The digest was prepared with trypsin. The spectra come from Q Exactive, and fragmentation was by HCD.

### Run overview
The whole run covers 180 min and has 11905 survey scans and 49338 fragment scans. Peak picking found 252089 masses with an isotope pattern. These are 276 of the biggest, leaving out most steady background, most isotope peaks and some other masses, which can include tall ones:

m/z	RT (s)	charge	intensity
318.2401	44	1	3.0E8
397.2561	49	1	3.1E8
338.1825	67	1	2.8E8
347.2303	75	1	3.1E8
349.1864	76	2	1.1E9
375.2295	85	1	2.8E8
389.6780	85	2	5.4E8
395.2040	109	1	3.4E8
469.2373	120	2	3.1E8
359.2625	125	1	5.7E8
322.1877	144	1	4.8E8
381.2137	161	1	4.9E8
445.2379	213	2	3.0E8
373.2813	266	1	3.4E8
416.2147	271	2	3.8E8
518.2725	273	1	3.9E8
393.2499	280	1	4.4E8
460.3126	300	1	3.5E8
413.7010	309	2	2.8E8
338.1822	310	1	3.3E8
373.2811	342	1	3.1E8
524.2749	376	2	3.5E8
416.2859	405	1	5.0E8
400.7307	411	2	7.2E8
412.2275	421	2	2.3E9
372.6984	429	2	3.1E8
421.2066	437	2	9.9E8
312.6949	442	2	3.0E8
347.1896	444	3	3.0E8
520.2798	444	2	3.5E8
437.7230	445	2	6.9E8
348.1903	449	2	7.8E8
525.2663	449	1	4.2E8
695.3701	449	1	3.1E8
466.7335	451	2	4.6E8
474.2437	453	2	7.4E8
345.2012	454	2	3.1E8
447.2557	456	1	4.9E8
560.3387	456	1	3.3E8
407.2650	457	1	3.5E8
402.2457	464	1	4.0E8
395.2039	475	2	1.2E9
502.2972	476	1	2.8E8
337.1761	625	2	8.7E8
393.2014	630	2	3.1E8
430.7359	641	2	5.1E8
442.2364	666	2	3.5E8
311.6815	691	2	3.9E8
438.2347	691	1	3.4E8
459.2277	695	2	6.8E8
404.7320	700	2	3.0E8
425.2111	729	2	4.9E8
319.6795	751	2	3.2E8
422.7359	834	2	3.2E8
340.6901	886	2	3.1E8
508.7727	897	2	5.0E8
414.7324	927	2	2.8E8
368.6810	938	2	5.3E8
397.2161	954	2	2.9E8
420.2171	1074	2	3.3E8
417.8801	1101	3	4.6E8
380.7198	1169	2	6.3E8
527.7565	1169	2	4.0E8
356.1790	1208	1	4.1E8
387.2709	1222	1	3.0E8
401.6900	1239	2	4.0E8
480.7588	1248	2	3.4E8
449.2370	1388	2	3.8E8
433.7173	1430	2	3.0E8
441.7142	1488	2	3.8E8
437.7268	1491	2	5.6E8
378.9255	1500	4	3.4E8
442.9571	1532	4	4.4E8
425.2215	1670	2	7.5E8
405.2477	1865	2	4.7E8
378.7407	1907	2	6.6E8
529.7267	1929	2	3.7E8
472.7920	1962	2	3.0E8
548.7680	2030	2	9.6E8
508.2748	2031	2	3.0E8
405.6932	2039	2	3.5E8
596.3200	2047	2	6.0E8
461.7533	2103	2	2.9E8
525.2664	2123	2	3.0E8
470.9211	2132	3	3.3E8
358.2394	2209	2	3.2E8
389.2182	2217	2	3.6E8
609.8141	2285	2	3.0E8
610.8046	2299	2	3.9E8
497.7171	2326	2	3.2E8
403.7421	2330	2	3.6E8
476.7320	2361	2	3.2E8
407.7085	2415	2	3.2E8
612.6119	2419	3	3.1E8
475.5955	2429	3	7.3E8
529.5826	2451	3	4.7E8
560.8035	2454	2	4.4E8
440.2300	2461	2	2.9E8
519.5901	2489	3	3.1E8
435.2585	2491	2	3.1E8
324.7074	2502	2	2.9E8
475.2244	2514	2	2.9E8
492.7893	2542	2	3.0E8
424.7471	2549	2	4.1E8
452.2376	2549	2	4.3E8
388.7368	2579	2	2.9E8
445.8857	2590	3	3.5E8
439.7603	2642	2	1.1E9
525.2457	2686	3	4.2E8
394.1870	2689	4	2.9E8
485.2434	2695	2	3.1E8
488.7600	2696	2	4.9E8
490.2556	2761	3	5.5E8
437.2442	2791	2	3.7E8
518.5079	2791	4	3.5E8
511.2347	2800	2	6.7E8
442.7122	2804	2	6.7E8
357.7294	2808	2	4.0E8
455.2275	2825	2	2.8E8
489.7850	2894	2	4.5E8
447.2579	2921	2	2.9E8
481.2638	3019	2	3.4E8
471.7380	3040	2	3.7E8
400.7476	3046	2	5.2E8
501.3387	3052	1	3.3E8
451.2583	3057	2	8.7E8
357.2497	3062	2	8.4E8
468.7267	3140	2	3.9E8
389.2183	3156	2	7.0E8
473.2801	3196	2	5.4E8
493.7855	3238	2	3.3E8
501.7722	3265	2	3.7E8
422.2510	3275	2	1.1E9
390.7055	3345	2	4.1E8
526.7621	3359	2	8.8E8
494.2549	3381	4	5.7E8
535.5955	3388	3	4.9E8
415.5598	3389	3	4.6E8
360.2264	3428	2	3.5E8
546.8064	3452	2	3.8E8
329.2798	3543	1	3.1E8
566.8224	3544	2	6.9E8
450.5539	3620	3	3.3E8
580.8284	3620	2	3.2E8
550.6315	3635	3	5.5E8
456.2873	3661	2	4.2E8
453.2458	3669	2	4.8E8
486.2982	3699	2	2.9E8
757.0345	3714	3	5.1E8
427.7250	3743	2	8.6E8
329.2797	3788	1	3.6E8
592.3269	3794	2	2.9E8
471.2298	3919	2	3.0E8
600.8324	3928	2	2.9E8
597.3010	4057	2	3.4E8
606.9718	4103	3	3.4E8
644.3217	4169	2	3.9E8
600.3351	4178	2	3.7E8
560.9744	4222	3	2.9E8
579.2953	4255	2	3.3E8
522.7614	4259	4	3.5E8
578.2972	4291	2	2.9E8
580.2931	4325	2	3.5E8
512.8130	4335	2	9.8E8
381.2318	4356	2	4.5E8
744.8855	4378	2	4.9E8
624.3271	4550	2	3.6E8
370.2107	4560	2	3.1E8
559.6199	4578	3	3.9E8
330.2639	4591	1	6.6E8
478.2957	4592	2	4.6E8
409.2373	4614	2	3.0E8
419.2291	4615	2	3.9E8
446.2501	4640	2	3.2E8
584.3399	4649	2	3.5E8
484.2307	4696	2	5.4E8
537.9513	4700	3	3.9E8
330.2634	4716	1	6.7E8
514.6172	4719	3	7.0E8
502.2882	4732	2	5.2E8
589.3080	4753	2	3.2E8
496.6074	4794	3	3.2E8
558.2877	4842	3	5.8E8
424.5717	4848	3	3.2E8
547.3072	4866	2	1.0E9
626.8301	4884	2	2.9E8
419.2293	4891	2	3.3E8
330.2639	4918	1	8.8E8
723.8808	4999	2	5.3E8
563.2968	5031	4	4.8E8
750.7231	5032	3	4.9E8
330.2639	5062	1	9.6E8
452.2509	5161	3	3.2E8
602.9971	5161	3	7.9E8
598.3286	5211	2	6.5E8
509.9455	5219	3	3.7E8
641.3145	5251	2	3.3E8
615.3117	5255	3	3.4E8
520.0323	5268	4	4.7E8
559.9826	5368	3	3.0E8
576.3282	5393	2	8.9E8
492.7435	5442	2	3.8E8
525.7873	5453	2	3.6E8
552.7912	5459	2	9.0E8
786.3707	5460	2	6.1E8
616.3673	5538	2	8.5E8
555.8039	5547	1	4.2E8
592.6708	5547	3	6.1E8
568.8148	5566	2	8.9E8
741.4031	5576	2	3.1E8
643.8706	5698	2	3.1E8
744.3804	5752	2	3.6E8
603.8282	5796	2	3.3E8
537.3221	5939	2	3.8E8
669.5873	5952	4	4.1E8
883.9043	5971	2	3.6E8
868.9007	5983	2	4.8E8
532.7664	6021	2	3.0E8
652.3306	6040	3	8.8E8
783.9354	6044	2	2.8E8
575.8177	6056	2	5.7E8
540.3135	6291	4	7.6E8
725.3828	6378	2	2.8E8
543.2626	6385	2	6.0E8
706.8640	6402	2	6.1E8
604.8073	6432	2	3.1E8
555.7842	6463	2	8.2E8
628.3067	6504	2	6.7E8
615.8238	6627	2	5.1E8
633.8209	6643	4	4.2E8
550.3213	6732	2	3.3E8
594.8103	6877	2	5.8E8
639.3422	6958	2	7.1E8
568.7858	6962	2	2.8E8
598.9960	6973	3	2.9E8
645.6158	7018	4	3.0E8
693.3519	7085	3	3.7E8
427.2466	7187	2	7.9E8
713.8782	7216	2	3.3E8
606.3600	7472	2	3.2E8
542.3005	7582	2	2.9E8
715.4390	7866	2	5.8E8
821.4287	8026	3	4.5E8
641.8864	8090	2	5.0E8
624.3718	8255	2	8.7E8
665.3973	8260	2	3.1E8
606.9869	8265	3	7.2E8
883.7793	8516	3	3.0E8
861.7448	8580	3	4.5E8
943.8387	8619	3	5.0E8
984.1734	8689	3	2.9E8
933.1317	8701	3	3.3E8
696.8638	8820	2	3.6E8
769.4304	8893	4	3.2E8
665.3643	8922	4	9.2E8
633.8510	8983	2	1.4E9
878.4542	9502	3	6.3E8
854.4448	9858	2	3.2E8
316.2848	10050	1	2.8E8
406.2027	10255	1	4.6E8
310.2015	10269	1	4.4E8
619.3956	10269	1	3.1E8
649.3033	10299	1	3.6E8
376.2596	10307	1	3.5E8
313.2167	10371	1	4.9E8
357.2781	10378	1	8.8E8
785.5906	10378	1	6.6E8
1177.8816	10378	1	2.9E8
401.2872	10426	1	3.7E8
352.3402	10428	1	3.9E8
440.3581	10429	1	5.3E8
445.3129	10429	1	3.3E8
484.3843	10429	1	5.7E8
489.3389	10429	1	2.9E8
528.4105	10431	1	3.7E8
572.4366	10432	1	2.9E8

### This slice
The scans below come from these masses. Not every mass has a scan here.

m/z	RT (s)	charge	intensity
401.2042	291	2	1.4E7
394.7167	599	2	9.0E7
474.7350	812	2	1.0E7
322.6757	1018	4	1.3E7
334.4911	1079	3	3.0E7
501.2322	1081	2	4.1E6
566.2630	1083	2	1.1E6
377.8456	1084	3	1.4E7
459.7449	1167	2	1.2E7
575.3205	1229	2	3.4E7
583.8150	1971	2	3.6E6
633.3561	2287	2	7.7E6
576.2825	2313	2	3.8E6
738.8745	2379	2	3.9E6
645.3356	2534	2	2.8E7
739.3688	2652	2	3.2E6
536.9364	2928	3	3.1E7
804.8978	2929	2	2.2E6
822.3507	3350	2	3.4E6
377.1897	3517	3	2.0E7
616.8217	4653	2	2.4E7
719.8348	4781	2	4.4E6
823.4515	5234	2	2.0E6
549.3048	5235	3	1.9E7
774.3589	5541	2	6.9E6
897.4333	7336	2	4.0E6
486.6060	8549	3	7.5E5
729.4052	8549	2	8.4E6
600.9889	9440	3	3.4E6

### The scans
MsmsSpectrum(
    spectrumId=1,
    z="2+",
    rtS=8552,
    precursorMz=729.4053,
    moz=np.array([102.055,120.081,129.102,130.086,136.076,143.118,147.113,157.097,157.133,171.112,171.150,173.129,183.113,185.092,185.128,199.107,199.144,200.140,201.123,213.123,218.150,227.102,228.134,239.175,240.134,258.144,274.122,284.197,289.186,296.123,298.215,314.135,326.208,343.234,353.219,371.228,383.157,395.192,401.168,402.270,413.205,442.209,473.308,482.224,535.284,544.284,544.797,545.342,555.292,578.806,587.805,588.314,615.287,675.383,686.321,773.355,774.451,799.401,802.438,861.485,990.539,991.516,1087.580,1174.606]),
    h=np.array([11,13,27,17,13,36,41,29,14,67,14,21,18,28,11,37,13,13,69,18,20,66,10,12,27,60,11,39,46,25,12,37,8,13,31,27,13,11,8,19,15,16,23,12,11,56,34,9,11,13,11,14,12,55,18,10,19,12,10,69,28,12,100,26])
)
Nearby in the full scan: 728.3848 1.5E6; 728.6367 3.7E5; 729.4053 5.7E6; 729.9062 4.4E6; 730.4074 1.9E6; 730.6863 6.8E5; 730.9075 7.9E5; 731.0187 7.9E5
Best hit: LGISPESVMAAIAAK
Chance of being right: 99%
Other candidates: nothing close
Peak labels: 147.11 (y1+), 218.15 (y2+), 289.19 (y3+), 402.27 (y4+), 473.31 (y5+), 675.38 (y7+), 774.45 (y8+), 861.49 (y9+), 1087.58 (y11+), 1174.61 (y12+), 587.81 (y12++), 171.11 (b2+), 284.20 (b3+), 371.23 (b4+), 129.10 (y1-H2O+), 130.09 (y1-NH3+), 200.14 (y2-H2O+), 201.12 (y2-NH3+), 535.28 (y11-H2O++), 578.81 (y12-H2O++), 353.22 (b4-H2O+), 143.12 (a2+), 343.23 (a4+), 157.10 (SP-CO internal), 157.13 (AI-CO internal), 185.09 (SP internal), 185.13 (AI internal), 199.11 (PE-CO internal), 227.10 (PE internal), 240.13 (GIS-H2O internal), 258.14 (GIS internal), 274.12 (MAA internal), 296.12 (SPE-H2O internal), 314.14 (SPE internal), 401.17 (SPES internal), 413.21 (PESV internal), 102.06 (E immonium)

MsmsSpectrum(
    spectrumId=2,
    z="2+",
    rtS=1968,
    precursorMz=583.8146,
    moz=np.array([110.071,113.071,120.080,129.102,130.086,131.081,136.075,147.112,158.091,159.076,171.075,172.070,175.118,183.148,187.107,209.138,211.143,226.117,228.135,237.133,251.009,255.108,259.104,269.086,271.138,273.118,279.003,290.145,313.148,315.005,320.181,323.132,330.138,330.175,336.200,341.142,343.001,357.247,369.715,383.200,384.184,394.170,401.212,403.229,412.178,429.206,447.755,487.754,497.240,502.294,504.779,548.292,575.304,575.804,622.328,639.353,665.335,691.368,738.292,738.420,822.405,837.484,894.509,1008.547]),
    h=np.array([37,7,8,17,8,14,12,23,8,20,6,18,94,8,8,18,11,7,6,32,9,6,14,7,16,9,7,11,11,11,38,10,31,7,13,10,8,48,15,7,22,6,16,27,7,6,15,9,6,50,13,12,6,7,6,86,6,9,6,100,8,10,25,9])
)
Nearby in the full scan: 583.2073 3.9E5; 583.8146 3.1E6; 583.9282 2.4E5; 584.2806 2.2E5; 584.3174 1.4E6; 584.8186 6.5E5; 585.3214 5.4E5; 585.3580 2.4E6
Best hit: ASNGVVHVIDR
Chance of being right: 99%
Other candidates: nothing close
Peak labels: 175.12 (y1+), 290.15 (y2+), 403.23 (y3+), 502.29 (y4+), 639.35 (y5+), 320.18 (y5++), 738.42 (y6+), 369.72 (y6++), 837.48 (y7+), 894.51 (y8+), 447.76 (y8++), 1008.55 (y9+), 504.78 (y9++), 548.29 (y10++), 159.08 (b2+), 273.12 (b3+), 330.14 (b4+), 429.21 (b5+), 665.34 (b7+), 158.09 (y1-NH3+), 622.33 (y5-NH3+), 255.11 (b3-H2O+), 412.18 (b5-NH3+), 487.75 (b10-H2O++), 131.08 (a2+), 401.21 (a5+), 575.30 (prec-NH3++), 172.07 (NG internal), 209.14 (VH-CO internal), 237.13 (VH internal), 259.10 (SNG internal), 271.14 (NGV internal), 336.20 (VVH internal), 110.07 (H immonium), 575.80 (prec-NH3++ iso1)

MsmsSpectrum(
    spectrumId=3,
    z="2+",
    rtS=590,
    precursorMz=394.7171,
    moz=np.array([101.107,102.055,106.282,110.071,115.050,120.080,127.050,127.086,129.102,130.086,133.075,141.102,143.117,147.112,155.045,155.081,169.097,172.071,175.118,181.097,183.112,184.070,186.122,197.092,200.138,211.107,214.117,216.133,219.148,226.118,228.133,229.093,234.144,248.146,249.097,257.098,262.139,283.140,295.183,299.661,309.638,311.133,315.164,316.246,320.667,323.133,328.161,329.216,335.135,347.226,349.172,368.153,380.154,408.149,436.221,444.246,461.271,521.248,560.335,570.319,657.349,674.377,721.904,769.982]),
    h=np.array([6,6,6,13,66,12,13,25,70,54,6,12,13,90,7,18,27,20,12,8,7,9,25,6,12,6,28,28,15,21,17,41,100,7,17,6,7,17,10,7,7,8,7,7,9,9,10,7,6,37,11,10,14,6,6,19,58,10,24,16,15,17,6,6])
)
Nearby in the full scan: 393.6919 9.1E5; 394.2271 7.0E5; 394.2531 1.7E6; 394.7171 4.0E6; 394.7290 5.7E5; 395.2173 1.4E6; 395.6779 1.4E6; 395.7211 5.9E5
Best hit: GGNVNLSK
Chance of being right: 99%
Other candidates: nothing close
Peak labels: 147.11 (y1+), 234.14 (y2+), 347.23 (y3+), 461.27 (y4+), 560.34 (y5+), 674.38 (y6+), 115.05 (b2+), 229.09 (b3+), 328.16 (b4+), 129.10 (y1-H2O+), 130.09 (y1-NH3+), 216.13 (y2-H2O+), 329.22 (y3-H2O+), 444.25 (y4-NH3+), 657.35 (y6-NH3+), 311.13 (b4-NH3+), 172.07 (GN internal), 186.12 (NV-CO internal), 200.14 (NL-CO internal), 214.12 (NV internal), 228.13 (NL internal), 315.16 (NLS internal), 101.11 (K immonium)

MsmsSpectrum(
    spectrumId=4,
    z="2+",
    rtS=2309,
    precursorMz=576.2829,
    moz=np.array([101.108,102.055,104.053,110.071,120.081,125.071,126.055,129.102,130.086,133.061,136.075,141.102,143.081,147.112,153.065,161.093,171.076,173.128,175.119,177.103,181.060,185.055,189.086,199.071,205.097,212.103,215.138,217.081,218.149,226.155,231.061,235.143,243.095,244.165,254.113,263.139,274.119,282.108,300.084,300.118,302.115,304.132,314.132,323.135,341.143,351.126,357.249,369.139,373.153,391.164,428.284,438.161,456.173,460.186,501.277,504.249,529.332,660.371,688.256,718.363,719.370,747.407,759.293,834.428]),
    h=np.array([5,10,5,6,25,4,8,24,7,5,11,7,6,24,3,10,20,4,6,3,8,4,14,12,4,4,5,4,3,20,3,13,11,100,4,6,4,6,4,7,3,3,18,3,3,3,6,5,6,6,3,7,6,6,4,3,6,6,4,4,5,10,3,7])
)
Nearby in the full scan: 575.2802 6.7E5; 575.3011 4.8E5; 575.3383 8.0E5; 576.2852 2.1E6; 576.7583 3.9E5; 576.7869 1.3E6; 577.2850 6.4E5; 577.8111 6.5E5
Best hit: ESTSSMTAIPK
Chance of being right: 99%
Other candidates: nothing close
Peak labels: 147.11 (y1+), 244.17 (y2+), 357.25 (y3+), 428.28 (y4+), 529.33 (y5+), 660.37 (y6+), 747.41 (y7+), 834.43 (y8+), 217.08 (b2+), 129.10 (y1-H2O+), 130.09 (y1-NH3+), 226.16 (y2-H2O+), 199.07 (b2-H2O+), 300.12 (b3-H2O+), 102.06 (a1+), 189.09 (a2+), 304.13 (MTA internal), 391.16 (SMTA internal), 101.11 (K immonium), 104.05 (M immonium)

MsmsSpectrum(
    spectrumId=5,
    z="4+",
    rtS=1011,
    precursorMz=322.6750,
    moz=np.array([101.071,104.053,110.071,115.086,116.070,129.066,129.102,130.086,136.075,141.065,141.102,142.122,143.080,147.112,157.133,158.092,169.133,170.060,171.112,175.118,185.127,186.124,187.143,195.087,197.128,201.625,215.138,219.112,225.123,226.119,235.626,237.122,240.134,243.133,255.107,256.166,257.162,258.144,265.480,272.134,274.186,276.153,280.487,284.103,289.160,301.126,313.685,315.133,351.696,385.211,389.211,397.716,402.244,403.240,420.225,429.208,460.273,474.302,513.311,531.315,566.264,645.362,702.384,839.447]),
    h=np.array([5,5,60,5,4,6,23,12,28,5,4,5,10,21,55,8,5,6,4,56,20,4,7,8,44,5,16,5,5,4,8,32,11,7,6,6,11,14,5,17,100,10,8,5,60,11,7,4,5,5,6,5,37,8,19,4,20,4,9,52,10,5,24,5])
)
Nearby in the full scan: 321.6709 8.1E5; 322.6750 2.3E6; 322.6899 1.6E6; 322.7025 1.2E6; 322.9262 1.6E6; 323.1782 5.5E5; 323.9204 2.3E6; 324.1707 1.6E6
Best hit: ALTYHGAK(+57.02)DVR
Chance of being right: 70%
Other candidates: nothing close
Peak labels: 175.12 (y1+), 274.19 (y2+), 389.21 (y3+), 645.36 (y5+), 702.38 (y6+), 351.70 (y6++), 839.45 (y7+), 420.23 (y7++), 280.49 (y7+++), 185.13 (b2+), 158.09 (y1-NH3+), 257.16 (y2-NH3+), 157.13 (a2+), 101.07 (GA-CO internal), 129.07 (GA internal), 187.14 (LT-CO internal), 195.09 (HG internal), 197.13 (LT-H2O internal), 215.14 (LT internal), 301.13 (YH internal), 429.21 (GAK(+57.02)D internal), 110.07 (H immonium), 136.08 (Y immonium)

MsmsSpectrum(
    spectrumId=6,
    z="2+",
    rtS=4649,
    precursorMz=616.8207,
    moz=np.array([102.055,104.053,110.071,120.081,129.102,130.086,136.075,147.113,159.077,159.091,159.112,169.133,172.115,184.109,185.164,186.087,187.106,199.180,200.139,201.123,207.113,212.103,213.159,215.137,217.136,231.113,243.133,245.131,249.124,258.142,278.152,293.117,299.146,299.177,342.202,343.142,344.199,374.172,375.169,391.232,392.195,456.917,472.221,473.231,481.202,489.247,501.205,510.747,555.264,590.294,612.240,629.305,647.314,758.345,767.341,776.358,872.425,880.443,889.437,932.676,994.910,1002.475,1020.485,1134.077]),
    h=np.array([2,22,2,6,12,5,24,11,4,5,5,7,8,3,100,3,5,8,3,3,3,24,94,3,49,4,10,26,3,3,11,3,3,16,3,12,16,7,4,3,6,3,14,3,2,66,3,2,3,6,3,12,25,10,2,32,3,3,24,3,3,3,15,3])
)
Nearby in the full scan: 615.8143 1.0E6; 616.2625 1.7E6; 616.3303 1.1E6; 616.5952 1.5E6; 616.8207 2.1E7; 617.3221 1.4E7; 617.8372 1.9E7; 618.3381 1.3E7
Best hit: VLMLEGTPNMK
Chance of being right: 99%
Other candidates: nothing close
Peak labels: 147.11 (y1+), 278.15 (y2+), 392.20 (y3+), 489.25 (y4+), 590.29 (y5+), 647.31 (y6+), 776.36 (y7+), 889.44 (y8+), 1020.49 (y9+), 510.75 (y9++), 213.16 (b2+), 344.20 (b3+), 129.10 (y1-H2O+), 130.09 (y1-NH3+), 375.17 (y3-NH3+), 472.22 (y4-NH3+), 629.31 (y6-H2O+), 758.35 (y7-H2O+), 1002.48 (y9-H2O+), 185.16 (a2+), 159.08 (GT internal), 184.11 (PN-CO internal), 212.10 (PN internal), 215.14 (LE-CO internal), 217.14 (LM-CO internal), 243.13 (LE internal), 245.13 (LM internal), 343.14 (PNM internal), 374.17 (MLE internal), 102.06 (E immonium), 104.05 (M immonium)

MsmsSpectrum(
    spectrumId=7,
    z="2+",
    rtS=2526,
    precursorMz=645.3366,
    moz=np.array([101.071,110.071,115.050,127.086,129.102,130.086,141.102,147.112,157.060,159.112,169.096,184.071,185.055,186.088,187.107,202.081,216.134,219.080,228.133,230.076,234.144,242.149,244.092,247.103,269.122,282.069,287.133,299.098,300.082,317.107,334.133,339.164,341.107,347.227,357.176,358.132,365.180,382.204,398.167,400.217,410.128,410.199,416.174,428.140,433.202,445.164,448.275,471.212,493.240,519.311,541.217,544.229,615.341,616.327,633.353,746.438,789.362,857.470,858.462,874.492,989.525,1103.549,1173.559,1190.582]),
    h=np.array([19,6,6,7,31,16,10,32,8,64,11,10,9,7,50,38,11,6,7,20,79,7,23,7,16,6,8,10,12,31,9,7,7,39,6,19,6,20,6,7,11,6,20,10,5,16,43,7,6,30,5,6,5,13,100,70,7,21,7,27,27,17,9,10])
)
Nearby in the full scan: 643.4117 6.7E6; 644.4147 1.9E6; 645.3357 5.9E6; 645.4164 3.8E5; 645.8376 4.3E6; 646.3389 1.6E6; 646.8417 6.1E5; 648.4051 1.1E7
Best hit: VSNDQINATLSK
Chance of being right: 99%
Other candidates: nothing close
Peak labels: 147.11 (y1+), 234.14 (y2+), 347.23 (y3+), 448.28 (y4+), 519.31 (y5+), 633.35 (y6+), 746.44 (y7+), 874.49 (y8+), 989.53 (y9+), 1190.58 (y11+), 187.11 (b2+), 416.17 (b4+), 544.23 (b5+), 129.10 (y1-H2O+), 130.09 (y1-NH3+), 216.13 (y2-H2O+), 615.34 (y6-H2O+), 616.33 (y6-NH3+), 857.47 (y8-NH3+), 1173.56 (y11-NH3+), 169.10 (b2-H2O+), 398.17 (b4-H2O+), 159.11 (a2+), 184.07 (SN-H2O internal), 186.09 (NA internal), 202.08 (SN internal), 228.13 (IN internal), 230.08 (ND internal), 242.15 (QI internal), 244.09 (DQ internal), 269.12 (NAT-H2O internal), 287.13 (NAT internal), 299.10 (SND-H2O internal), 317.11 (SND internal), 357.18 (DQI internal), 358.13 (NDQ internal), 400.22 (INAT internal), 445.16 (SNDQ internal), 101.07 (Q immonium)

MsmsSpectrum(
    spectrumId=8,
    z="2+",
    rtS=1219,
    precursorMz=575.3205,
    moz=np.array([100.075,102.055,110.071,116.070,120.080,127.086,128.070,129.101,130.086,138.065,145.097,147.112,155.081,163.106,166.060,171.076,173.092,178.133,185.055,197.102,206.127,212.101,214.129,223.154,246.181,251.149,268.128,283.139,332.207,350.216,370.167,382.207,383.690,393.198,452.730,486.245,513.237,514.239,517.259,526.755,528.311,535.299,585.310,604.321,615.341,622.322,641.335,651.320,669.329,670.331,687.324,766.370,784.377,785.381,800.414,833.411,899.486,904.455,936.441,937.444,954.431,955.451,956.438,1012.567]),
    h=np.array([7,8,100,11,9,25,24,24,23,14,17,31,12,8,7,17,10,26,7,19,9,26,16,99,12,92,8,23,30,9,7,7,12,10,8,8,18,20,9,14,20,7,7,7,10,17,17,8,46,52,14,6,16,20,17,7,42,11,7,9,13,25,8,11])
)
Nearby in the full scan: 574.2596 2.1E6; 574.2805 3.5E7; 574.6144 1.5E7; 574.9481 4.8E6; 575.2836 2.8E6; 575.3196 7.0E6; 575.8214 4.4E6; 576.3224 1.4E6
Best hit: HLVNASPNAVK
Chance of being right: 99%
Other candidates: nothing close
Peak labels: 147.11 (y1+), 246.18 (y2+), 528.31 (y5+), 615.34 (y6+), 800.41 (y8+), 899.49 (y9+), 1012.57 (y10+), 251.15 (b2+), 350.22 (b3+), 535.30 (b5+), 622.32 (b6+), 833.41 (b8+), 904.46 (b9+), 452.73 (b9++), 129.10 (y1-H2O+), 130.09 (y1-NH3+), 332.21 (b3-H2O+), 604.32 (b6-H2O+), 223.15 (a2+), 212.10 (PN internal), 283.14 (PNA internal), 370.17 (NASP internal), 382.21 (PNAV internal), 110.07 (H immonium)

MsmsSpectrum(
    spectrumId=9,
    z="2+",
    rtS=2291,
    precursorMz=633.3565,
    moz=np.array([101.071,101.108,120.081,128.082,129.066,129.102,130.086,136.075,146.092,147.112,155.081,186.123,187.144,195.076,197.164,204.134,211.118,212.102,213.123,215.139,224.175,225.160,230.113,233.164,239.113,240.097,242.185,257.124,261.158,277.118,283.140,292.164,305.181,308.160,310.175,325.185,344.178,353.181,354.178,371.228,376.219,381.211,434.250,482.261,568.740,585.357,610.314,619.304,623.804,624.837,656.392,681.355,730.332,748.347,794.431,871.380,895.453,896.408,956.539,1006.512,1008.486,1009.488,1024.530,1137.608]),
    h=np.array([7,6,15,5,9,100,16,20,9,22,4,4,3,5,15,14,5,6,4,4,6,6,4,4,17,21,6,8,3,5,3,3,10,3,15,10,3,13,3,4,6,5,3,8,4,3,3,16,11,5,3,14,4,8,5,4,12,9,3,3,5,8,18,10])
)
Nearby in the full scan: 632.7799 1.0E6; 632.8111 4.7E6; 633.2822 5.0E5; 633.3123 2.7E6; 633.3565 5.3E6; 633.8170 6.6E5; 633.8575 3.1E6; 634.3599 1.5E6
Best hit: KLETIAQTAYK
Chance of being right: 99%
Other candidates: nothing close
Peak labels: 147.11 (y1+), 310.18 (y2+), 381.21 (y3+), 482.26 (y4+), 610.31 (y5+), 681.36 (y6+), 794.43 (y7+), 1024.53 (y9+), 1137.61 (y10+), 242.19 (b2+), 371.23 (b3+), 585.36 (b5+), 656.39 (b6+), 956.54 (b9+), 129.10 (y1-H2O+), 130.09 (y1-NH3+), 292.16 (y2-H2O+), 1006.51 (y9-H2O+), 224.18 (b2-H2O+), 225.16 (b2-NH3+), 434.25 (b8-H2O++), 101.11 (a1+), 624.84 (prec-NH3++), 344.18 (LET internal), 101.07 (Q immonium), 136.08 (Y immonium)
Further peaks fit a co-eluting peptide: QQIFEGGEATGK (2+), giving 204.13 (y2+), 257.12 (b2+), 305.18 (y3+), 376.22 (y4+), 619.30 (y7+), 748.35 (y8+)

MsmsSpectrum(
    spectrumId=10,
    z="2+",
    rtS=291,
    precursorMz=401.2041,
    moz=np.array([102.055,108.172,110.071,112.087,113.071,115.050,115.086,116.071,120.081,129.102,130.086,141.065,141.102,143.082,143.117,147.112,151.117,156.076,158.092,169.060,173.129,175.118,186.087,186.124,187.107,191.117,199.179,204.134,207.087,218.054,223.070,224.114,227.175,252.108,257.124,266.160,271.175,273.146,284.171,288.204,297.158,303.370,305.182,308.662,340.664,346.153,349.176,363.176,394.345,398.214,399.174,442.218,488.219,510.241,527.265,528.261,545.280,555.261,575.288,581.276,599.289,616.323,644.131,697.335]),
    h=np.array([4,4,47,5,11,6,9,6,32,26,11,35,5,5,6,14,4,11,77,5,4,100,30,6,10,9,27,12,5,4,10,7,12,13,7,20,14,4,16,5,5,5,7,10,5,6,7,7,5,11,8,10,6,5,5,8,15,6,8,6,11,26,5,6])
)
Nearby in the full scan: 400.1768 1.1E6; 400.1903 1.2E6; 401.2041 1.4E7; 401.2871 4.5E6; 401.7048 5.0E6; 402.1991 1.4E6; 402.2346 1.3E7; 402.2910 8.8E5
Best hit: NAAFNHK
Chance of being right: 98%
Other candidates: nothing close
Peak labels: 147.11 (y1+), 284.17 (y2+), 398.21 (y3+), 545.28 (y4+), 273.15 (y4++), 616.32 (y5+), 308.66 (y5++), 186.09 (b2+), 257.12 (b3+), 129.10 (y1-H2O+), 130.09 (y1-NH3+), 266.16 (y2-H2O+), 528.26 (y4-NH3+), 599.29 (y5-NH3+), 169.06 (b2-NH3+), 158.09 (a2+), 399.17 (FNH internal), 110.07 (H immonium), 120.08 (F immonium)

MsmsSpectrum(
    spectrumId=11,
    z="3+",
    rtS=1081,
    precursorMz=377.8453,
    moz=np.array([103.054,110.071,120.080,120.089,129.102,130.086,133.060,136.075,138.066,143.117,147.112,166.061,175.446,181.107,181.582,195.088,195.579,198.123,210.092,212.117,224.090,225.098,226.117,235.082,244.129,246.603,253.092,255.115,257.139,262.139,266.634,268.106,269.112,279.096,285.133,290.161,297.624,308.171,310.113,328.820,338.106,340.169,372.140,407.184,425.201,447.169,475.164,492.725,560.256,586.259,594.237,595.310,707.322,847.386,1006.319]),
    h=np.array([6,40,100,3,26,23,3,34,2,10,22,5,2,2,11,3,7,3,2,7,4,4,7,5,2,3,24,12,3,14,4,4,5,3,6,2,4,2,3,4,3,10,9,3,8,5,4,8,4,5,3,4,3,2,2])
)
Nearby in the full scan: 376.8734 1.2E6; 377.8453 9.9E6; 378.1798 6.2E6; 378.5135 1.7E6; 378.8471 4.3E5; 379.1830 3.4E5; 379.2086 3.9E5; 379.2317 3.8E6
Best hit: FHDHGLYDK
Chance of being right: 99%
Other candidates: nothing close
Peak labels: 147.11 (y1+), 262.14 (y2+), 425.20 (y3+), 595.31 (y5+), 847.39 (y7+), 492.73 (y8++), 328.82 (y8+++), 285.13 (b2+), 269.11 (b4++), 594.24 (b5+), 297.62 (b5++), 707.32 (b6+), 129.10 (y1-H2O+), 130.09 (y1-NH3+), 244.13 (y2-H2O+), 407.18 (y3-H2O+), 257.14 (a2+), 195.09 (HG internal), 225.10 (HD-CO internal), 253.09 (HD internal), 279.10 (YD internal), 308.17 (HGL internal), 310.11 (DHG internal), 447.17 (HDHG internal), 110.07 (H immonium), 120.08 (F immonium), 136.08 (Y immonium)

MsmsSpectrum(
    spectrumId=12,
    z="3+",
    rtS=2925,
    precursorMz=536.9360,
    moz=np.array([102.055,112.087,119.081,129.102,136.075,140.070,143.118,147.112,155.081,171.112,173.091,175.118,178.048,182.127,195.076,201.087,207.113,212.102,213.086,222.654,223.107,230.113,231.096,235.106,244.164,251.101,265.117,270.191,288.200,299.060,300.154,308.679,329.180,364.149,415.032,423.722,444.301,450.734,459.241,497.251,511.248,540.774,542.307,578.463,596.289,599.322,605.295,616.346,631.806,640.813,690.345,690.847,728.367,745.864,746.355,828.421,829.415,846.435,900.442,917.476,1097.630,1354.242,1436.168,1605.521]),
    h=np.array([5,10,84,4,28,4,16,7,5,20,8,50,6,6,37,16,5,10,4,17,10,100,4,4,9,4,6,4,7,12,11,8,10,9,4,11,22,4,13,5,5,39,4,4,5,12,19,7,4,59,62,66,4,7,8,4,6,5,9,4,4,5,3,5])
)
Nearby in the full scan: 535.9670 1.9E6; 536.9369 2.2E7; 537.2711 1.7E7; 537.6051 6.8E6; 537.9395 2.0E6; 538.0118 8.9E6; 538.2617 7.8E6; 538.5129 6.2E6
Best hit: TQVAEYATEGDLRR
Chance of being right: 99%
Other candidates: nothing close
Peak labels: 175.12 (y1+), 444.30 (y3+), 222.65 (y3++), 616.35 (y5+), 308.68 (y5++), 846.44 (y7+), 423.72 (y7++), 917.48 (y8+), 459.24 (y8++), 540.77 (y9++), 605.30 (y10++), 640.81 (y11++), 690.35 (y12++), 230.11 (b2+), 329.18 (b3+), 542.31 (y4-NH3+), 599.32 (y5-NH3+), 728.37 (y6-NH3+), 828.42 (y7-H2O+), 829.42 (y7-NH3+), 900.44 (y8-NH3+), 450.73 (y8-NH3++), 596.29 (y10-H2O++), 631.81 (y11-H2O++), 745.86 (y13-NH3++), 212.10 (b2-H2O+), 213.09 (b2-NH3+), 511.25 (b5-H2O+), 143.12 (VA-CO internal), 155.08 (AT-H2O internal), 171.11 (VA internal), 173.09 (AT internal), 201.09 (AE internal), 207.11 (YA-CO internal), 231.10 (TE internal), 235.11 (YA internal), 270.19 (LR internal), 300.15 (VAE internal), 364.15 (AEY internal), 102.06 (E immonium), 112.09 (R-NH3 immonium), 136.08 (Y immonium), 690.85 (y12++ iso1)

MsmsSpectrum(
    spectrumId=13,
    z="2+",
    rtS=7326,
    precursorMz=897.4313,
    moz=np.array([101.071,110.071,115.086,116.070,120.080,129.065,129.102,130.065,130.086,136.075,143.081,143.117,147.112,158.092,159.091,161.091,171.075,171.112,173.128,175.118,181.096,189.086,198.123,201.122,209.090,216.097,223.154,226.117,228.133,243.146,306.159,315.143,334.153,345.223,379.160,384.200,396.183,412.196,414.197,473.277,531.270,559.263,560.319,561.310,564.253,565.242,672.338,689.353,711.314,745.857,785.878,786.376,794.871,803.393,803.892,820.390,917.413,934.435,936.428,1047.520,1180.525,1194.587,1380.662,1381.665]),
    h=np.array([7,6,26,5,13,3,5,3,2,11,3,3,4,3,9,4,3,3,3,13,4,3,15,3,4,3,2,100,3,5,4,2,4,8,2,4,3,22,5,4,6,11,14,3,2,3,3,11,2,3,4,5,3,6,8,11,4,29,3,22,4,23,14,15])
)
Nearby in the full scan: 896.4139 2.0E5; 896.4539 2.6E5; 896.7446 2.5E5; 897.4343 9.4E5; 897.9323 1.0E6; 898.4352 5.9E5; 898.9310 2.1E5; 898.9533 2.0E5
Best hit: STPQWFINMESQGLR
Chance of being right: 99%
Other candidates: nothing close
Peak labels: 175.12 (y1+), 345.22 (y3+), 473.28 (y4+), 560.32 (y5+), 689.35 (y6+), 820.39 (y7+), 934.44 (y8+), 1047.52 (y9+), 1194.59 (y10+), 1380.66 (y11+), 803.39 (y13++), 189.09 (b2+), 414.20 (b4+), 158.09 (y1-NH3+), 917.41 (y8-NH3+), 745.86 (y12-H2O++), 794.87 (y13-NH3++), 171.08 (b2-H2O+), 396.18 (b4-H2O+), 161.09 (a2+), 412.20 (PQW internal), 559.26 (PQWF internal), 101.07 (Q immonium), 120.08 (F immonium), 159.09 (W immonium), 803.89 (y13++ iso1), 1381.67 (y11+ iso1)

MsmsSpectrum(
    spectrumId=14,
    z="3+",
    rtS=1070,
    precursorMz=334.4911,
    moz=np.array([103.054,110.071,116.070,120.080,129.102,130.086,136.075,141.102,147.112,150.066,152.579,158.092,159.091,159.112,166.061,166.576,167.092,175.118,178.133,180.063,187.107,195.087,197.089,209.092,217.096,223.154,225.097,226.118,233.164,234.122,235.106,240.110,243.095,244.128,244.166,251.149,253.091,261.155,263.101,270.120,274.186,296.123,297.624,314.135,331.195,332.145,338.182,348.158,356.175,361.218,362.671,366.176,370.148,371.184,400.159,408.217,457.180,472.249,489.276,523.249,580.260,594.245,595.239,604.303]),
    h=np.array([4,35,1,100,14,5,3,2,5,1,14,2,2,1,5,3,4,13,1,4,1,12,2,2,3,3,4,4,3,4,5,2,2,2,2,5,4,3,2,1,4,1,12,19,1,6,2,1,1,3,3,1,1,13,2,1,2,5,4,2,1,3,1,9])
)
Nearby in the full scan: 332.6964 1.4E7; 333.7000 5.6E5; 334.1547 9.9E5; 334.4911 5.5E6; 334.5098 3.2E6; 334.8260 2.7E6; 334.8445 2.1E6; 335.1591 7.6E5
Best hit: HGHFDFNK
Chance of being right: 99%
Other candidates: nothing close
Peak labels: 147.11 (y1+), 261.16 (y2+), 523.25 (y4+), 195.09 (b2+), 332.15 (b3+), 166.58 (b3++), 240.11 (b4++), 594.25 (b5+), 297.62 (b5++), 129.10 (y1-H2O+), 130.09 (y1-NH3+), 244.13 (y2-NH3+), 314.14 (b3-H2O+), 167.09 (a2+), 235.11 (FD-CO internal), 263.10 (FD internal), 400.16 (HFD internal), 457.18 (GHFD internal), 110.07 (H immonium), 120.08 (F immonium)

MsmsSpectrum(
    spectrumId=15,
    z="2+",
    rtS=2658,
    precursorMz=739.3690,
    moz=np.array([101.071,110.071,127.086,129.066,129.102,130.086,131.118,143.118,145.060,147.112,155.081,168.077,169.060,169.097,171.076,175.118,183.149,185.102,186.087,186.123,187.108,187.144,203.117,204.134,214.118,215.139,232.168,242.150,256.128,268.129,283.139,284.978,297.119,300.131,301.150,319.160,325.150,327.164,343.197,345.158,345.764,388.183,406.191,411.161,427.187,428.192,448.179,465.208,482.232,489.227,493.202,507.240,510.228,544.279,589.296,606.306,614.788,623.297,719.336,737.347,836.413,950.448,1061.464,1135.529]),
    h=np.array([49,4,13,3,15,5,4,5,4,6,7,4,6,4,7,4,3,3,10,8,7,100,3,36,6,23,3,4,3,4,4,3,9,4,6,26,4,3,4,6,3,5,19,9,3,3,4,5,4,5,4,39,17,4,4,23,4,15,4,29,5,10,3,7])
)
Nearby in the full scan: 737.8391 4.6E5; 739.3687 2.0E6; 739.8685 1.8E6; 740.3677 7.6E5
Best hit: TLQGQNVMVTSN(+0.98)GK
Chance of being right: 99%
Other candidates: nothing close
Peak labels: 147.11 (y1+), 204.13 (y2+), 319.16 (y3+), 406.19 (y4+), 507.24 (y5+), 606.31 (y6+), 737.35 (y7+), 836.41 (y8+), 1135.53 (y11+), 215.14 (b2+), 343.20 (b3+), 129.10 (y1-H2O+), 130.09 (y1-NH3+), 186.12 (y2-H2O+), 187.11 (y2-NH3+), 301.15 (y3-H2O+), 388.18 (y4-H2O+), 489.23 (y5-H2O+), 719.34 (y7-H2O+), 623.30 (y12-H2O++), 187.14 (a2+), 186.09 (QG internal), 214.12 (NV internal), 242.15 (LQ internal), 300.13 (GQN internal), 345.16 (NVM internal), 101.07 (Q immonium)

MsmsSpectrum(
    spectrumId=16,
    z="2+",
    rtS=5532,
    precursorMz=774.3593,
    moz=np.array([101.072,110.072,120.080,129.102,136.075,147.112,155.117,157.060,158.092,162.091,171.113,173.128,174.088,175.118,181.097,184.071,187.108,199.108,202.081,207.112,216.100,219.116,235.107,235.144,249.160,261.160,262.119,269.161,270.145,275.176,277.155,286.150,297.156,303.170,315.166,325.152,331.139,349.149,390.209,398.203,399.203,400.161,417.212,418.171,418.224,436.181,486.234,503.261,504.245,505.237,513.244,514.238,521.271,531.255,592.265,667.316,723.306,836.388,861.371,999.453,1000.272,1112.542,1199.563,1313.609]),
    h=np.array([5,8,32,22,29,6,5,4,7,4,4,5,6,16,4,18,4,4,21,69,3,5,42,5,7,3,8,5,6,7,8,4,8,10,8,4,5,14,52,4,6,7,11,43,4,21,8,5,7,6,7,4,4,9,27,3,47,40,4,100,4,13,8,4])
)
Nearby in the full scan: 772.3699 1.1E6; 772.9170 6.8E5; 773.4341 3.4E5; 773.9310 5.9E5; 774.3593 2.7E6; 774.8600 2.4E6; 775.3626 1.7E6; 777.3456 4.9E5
Best hit: SFNSIYIMSDSGAR
Chance of being right: 99%
Other candidates: nothing close
Peak labels: 175.12 (y1+), 390.21 (y4+), 505.24 (y5+), 592.27 (y6+), 723.31 (y7+), 836.39 (y8+), 999.45 (y9+), 1112.54 (y10+), 1199.56 (y11+), 1313.61 (y12+), 235.11 (b2+), 349.15 (b3+), 436.18 (b4+), 158.09 (y1-NH3+), 286.15 (y3-NH3+), 331.14 (b3-H2O+), 418.17 (b4-H2O+), 531.26 (b5-H2O+), 207.11 (a2+), 174.09 (NS-CO internal), 184.07 (NS-H2O internal), 202.08 (NS internal), 249.16 (IY-CO internal), 262.12 (FN internal), 277.16 (IY internal), 297.16 (NSI-H2O internal), 315.17 (NSI internal), 120.08 (F immonium), 136.08 (Y immonium)

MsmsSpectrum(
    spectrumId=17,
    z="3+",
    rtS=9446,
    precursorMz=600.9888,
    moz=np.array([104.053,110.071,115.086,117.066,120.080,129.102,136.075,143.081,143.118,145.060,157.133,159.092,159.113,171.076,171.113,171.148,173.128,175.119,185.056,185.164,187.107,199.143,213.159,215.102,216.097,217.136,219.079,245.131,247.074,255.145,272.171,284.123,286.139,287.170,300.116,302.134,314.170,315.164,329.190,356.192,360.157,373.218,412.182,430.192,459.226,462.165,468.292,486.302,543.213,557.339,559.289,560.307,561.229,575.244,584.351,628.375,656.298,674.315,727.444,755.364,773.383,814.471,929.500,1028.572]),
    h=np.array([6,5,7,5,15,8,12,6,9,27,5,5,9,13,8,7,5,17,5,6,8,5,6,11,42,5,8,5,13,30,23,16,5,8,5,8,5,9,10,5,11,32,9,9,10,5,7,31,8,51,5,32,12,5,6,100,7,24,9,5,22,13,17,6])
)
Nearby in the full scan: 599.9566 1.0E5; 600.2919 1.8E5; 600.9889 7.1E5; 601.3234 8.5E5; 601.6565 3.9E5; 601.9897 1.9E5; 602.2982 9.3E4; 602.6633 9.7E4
Best hit: SGAVDMIVVDSVAALTPR
Chance of being right: 99%
Other candidates: nothing close
Peak labels: 175.12 (y1+), 272.17 (y2+), 373.22 (y3+), 486.30 (y4+), 557.34 (y5+), 628.38 (y6+), 727.44 (y7+), 814.47 (y8+), 929.50 (y9+), 1028.57 (y10+), 145.06 (b2+), 216.10 (b3+), 315.16 (b4+), 430.19 (b5+), 561.23 (b6+), 674.32 (b7+), 773.38 (b8+), 255.15 (y2-NH3+), 356.19 (y3-NH3+), 468.29 (y4-H2O+), 412.18 (b5-H2O+), 117.07 (a2+), 287.17 (a4+), 115.09 (AA-CO internal), 143.08 (AA internal), 143.12 (AV-CO internal), 159.11 (SV-CO internal), 171.11 (AV internal), 171.15 (VV-CO internal), 185.16 (IV-CO internal), 187.11 (SV internal), 199.14 (VV internal), 213.16 (IV internal), 215.10 (VD internal), 217.14 (MI-CO internal), 219.08 (DM-CO internal), 245.13 (MI internal), 247.07 (DM internal), 284.12 (VDS-H2O internal), 286.14 (AVD internal), 302.13 (VDS internal), 314.17 (VVD internal), 360.16 (DMI internal), 459.23 (VDMI internal), 104.05 (M immonium)

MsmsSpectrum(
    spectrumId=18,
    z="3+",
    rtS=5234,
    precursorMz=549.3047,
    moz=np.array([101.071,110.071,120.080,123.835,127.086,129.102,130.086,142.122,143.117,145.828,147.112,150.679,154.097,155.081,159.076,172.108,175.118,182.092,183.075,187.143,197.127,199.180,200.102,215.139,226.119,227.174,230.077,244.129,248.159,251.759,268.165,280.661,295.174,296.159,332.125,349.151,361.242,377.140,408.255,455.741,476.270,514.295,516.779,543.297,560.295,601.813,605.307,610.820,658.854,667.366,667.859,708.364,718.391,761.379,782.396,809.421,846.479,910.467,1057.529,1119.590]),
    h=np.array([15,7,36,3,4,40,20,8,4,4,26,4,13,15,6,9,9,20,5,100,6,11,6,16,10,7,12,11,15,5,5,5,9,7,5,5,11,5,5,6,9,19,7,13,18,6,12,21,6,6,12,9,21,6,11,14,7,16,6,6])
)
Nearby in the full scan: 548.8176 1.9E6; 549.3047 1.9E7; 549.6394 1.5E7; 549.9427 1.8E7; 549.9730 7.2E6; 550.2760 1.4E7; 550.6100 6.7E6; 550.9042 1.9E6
Best hit: QAILTSADKLEDLTK
Chance of being right: 99%
Other candidates: nothing close
Peak labels: 147.11 (y1+), 248.16 (y2+), 361.24 (y3+), 476.27 (y4+), 605.31 (y5+), 718.39 (y6+), 846.48 (y7+), 516.78 (y9++), 1119.59 (y10+), 560.30 (y10++), 610.82 (y11++), 667.37 (y12++), 200.10 (b2+), 129.10 (y1-H2O+), 130.09 (y1-NH3+), 601.81 (y11-H2O++), 658.85 (y12-NH3++), 182.09 (b2-H2O+), 183.08 (b2-NH3+), 295.17 (b3-H2O+), 296.16 (b3-NH3+), 408.26 (b4-H2O+), 782.40 (b8-H2O+), 101.07 (a1+), 172.11 (a2+), 543.30 (prec-H2O+++)

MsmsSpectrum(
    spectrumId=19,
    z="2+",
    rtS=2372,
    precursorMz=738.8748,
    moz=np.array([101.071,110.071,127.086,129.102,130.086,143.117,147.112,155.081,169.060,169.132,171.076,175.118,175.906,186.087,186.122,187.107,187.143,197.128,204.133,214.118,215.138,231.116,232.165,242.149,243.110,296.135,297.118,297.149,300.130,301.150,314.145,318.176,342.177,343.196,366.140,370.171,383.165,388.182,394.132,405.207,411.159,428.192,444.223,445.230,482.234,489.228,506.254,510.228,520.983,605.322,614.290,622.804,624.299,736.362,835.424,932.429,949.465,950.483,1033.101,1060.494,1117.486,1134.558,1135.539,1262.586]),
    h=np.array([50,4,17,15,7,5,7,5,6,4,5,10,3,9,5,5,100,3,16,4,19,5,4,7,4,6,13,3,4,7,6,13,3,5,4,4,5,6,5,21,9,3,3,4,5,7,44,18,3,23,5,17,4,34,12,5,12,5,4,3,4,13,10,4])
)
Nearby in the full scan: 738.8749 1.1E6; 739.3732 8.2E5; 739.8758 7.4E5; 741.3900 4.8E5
Against scan 15, the neutral mass is about 0.99 Da lighter. The peaks in common include that scan's b2+, b3+, y1+ and y2+. Moved by the same mass: scan 15's y3+ to 318.18, y4+ to 405.21, y5+ to 506.25, y6+ to 605.32, y7+ to 736.36.
Best hit: TLQGQNVMVTSNGK
Chance of being right: 99%
Other candidates: nothing close
Peak labels: 147.11 (y1+), 204.13 (y2+), 318.18 (y3+), 405.21 (y4+), 506.25 (y5+), 605.32 (y6+), 736.36 (y7+), 835.42 (y8+), 949.47 (y9+), 1134.56 (y11+), 215.14 (b2+), 343.20 (b3+), 129.10 (y1-H2O+), 130.09 (y1-NH3+), 186.12 (y2-H2O+), 187.11 (y2-NH3+), 301.15 (y3-NH3+), 388.18 (y4-NH3+), 489.23 (y5-NH3+), 622.80 (y12-H2O++), 197.13 (b2-H2O+), 187.14 (a2+), 186.09 (QG internal), 214.12 (NV internal), 231.12 (VM internal), 242.15 (LQ internal), 243.11 (QN internal), 300.13 (GQN internal), 314.15 (QGQ internal), 342.18 (QNV internal), 444.22 (NVMV internal), 101.07 (Q immonium)

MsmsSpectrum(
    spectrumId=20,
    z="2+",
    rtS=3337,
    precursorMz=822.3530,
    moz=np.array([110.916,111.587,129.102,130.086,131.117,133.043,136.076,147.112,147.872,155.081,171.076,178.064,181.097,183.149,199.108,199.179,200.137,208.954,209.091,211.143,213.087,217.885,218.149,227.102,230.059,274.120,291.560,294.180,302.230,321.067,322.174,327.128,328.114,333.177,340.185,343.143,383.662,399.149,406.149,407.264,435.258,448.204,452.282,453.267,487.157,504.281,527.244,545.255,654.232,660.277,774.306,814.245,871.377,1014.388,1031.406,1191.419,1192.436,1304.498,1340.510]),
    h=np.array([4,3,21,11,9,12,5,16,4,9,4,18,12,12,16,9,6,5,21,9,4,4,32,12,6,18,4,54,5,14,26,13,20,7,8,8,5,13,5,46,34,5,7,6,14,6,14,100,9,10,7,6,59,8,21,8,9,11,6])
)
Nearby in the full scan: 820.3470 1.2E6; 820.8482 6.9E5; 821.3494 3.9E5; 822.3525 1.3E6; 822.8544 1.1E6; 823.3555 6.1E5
Best hit: EPILC(+57.02)C(+57.02)PNDPDDAK
Chance of being right: 99%
Other candidates: nothing close
Peak labels: 147.11 (y1+), 218.15 (y2+), 333.18 (y3+), 448.20 (y4+), 545.26 (y5+), 660.28 (y6+), 871.38 (y8+), 1031.41 (y9+), 227.10 (b2+), 340.19 (b3+), 453.27 (b4+), 129.10 (y1-H2O+), 130.09 (y1-NH3+), 200.14 (y2-H2O+), 527.24 (y5-H2O+), 1014.39 (y9-NH3+), 209.09 (b2-H2O+), 322.17 (b3-H2O+), 435.26 (b4-H2O+), 199.11 (a2+), 183.15 (PI-CO internal), 211.14 (PI internal), 213.09 (DP internal), 274.12 (LC(+57.02) internal), 321.07 (C(+57.02)C(+57.02) internal), 327.13 (PND internal), 328.11 (DPD internal), 399.15 (PDDA internal), 487.16 (C(+57.02)PND internal), 654.23 (PNDPDD internal), 133.04 (C(cam) immonium)

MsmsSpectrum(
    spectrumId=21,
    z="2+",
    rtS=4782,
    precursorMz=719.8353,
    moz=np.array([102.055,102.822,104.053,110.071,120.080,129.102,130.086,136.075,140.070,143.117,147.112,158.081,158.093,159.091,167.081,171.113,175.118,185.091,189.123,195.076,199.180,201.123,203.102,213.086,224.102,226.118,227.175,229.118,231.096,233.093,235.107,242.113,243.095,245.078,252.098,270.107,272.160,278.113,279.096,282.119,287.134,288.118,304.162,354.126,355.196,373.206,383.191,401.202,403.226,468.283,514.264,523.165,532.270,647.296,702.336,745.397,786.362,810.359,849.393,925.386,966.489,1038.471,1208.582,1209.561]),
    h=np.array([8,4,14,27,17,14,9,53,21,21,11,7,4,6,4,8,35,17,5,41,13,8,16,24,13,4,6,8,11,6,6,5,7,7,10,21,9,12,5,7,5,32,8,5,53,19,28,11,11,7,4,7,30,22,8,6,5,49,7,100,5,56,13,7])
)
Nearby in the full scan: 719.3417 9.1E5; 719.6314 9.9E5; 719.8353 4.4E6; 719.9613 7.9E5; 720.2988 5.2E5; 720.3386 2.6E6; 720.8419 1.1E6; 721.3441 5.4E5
Best hit: ETGIIDYDEVER
Chance of being right: 99%
Other candidates: nothing close
Peak labels: 175.12 (y1+), 304.16 (y2+), 403.23 (y3+), 532.27 (y4+), 647.30 (y5+), 810.36 (y6+), 925.39 (y7+), 1038.47 (y8+), 1208.58 (y10+), 231.10 (b2+), 288.12 (b3+), 401.20 (b4+), 158.09 (y1-NH3+), 287.13 (y2-NH3+), 514.26 (y4-H2O+), 213.09 (b2-H2O+), 270.11 (b3-H2O+), 383.19 (b4-H2O+), 102.06 (a1+), 203.10 (a2+), 373.21 (a4+), 143.12 (GI-CO internal), 171.11 (GI internal), 199.18 (II-CO internal), 201.12 (ID-CO internal), 227.18 (II internal), 229.12 (ID internal), 245.08 (DE internal), 272.16 (TGI internal), 279.10 (DY internal), 523.17 (DYDE internal), 136.08 (Y immonium)

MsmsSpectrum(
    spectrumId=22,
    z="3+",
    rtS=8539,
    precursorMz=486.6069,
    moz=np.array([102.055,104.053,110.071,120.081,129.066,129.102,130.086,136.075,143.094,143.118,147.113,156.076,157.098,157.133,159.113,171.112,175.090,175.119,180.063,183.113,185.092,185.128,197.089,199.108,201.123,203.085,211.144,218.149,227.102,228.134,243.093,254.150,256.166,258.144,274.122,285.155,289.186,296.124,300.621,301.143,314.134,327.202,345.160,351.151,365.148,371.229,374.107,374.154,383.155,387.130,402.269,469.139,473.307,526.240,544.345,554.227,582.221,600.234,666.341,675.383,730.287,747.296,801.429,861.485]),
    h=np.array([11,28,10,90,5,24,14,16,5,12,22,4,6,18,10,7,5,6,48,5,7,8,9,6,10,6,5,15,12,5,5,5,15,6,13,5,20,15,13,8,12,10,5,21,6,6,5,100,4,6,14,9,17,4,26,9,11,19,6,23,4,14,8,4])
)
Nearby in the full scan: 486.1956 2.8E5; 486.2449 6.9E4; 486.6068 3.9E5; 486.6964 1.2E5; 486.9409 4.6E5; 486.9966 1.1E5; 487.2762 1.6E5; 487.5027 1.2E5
The same neutral mass as scan 1, at another charge and at about the same time. Recurring here: that scan's b4+, y1+, y2+, y3+, y4+, y5+, y7+ and y9+.
Best hit: LGISPESVMAAIAAK
Chance of being right: 99%
Other candidates: nothing close
Peak labels: 147.11 (y1+), 218.15 (y2+), 289.19 (y3+), 402.27 (y4+), 473.31 (y5+), 544.35 (y6+), 675.38 (y7+), 861.49 (y9+), 171.11 (b2+), 371.23 (b4+), 129.10 (y1-H2O+), 130.09 (y1-NH3+), 201.12 (y2-NH3+), 666.34 (b7-H2O+), 143.12 (a2+), 256.17 (AAI internal), 258.14 (GIS internal), 274.12 (MAA internal), 296.12 (SPE-H2O internal), 314.13 (SPE internal), 327.20 (AAIA internal), 102.06 (E immonium), 104.05 (M immonium)

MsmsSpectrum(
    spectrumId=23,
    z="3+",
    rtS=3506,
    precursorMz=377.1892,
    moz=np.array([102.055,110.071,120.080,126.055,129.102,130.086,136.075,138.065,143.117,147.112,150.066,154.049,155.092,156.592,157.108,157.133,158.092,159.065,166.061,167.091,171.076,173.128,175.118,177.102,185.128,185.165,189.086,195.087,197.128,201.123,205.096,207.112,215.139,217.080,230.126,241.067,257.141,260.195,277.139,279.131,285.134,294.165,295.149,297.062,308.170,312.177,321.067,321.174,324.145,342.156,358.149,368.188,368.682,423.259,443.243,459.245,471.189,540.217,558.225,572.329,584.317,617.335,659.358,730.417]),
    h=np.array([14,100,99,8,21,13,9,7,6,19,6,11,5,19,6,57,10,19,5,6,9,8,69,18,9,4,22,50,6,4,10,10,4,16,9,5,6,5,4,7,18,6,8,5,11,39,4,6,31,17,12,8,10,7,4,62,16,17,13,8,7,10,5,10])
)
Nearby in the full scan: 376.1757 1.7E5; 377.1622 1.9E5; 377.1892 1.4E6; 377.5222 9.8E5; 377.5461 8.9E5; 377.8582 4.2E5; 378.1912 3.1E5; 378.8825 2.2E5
Best hit: HGFESLFHR
Chance of being right: 99%
Other candidates: nothing close
Peak labels: 175.12 (y1+), 312.18 (y2+), 156.59 (y2++), 459.25 (y3+), 230.13 (y3++), 572.33 (y4+), 659.36 (y5+), 195.09 (b2+), 342.16 (b3+), 558.23 (b5+), 157.11 (y1-H2O+), 158.09 (y1-NH3+), 294.17 (y2-H2O+), 295.15 (y2-NH3+), 324.15 (b3-H2O+), 540.22 (b5-H2O+), 167.09 (a2+), 173.13 (SL-CO internal), 177.10 (GF-CO internal), 189.09 (ES-CO internal), 201.12 (SL internal), 205.10 (GF internal), 217.08 (ES internal), 257.14 (FH-CO internal), 285.13 (FH internal), 102.06 (E immonium), 110.07 (H immonium), 120.08 (F immonium)

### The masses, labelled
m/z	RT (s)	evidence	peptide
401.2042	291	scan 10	NAAFNHK
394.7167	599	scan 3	GGNVNLSK
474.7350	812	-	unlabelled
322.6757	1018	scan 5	ALTYHGAK(+57.02)DVR (uncertain)
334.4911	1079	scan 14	HGHFDFNK
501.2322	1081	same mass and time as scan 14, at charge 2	HGHFDFNK
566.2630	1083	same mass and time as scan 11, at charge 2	FHDHGLYDK
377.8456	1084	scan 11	FHDHGLYDK
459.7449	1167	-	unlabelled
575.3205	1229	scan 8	HLVNASPNAVK
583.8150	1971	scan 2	ASNGVVHVIDR
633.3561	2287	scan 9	KLETIAQTAYK
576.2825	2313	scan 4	ESTSSMTAIPK
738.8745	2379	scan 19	TLQGQNVMVTSNGK
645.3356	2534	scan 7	VSNDQINATLSK
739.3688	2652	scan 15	TLQGQNVMVTSN(+0.98)GK
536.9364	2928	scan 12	TQVAEYATEGDLRR
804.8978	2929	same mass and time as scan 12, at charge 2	TQVAEYATEGDLRR
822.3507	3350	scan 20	EPILC(+57.02)C(+57.02)PNDPDDAK
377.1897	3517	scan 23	HGFESLFHR
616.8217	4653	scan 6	VLMLEGTPNMK
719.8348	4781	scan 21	ETGIIDYDEVER
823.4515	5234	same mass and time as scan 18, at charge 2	QAILTSADKLEDLTK
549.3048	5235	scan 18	QAILTSADKLEDLTK
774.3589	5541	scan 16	SFNSIYIMSDSGAR
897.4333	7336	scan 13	STPQWFINMESQGLR
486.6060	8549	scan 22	LGISPESVMAAIAAK
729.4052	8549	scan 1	LGISPESVMAAIAAK
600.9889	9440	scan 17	SGAVDMIVVDSVAALTPR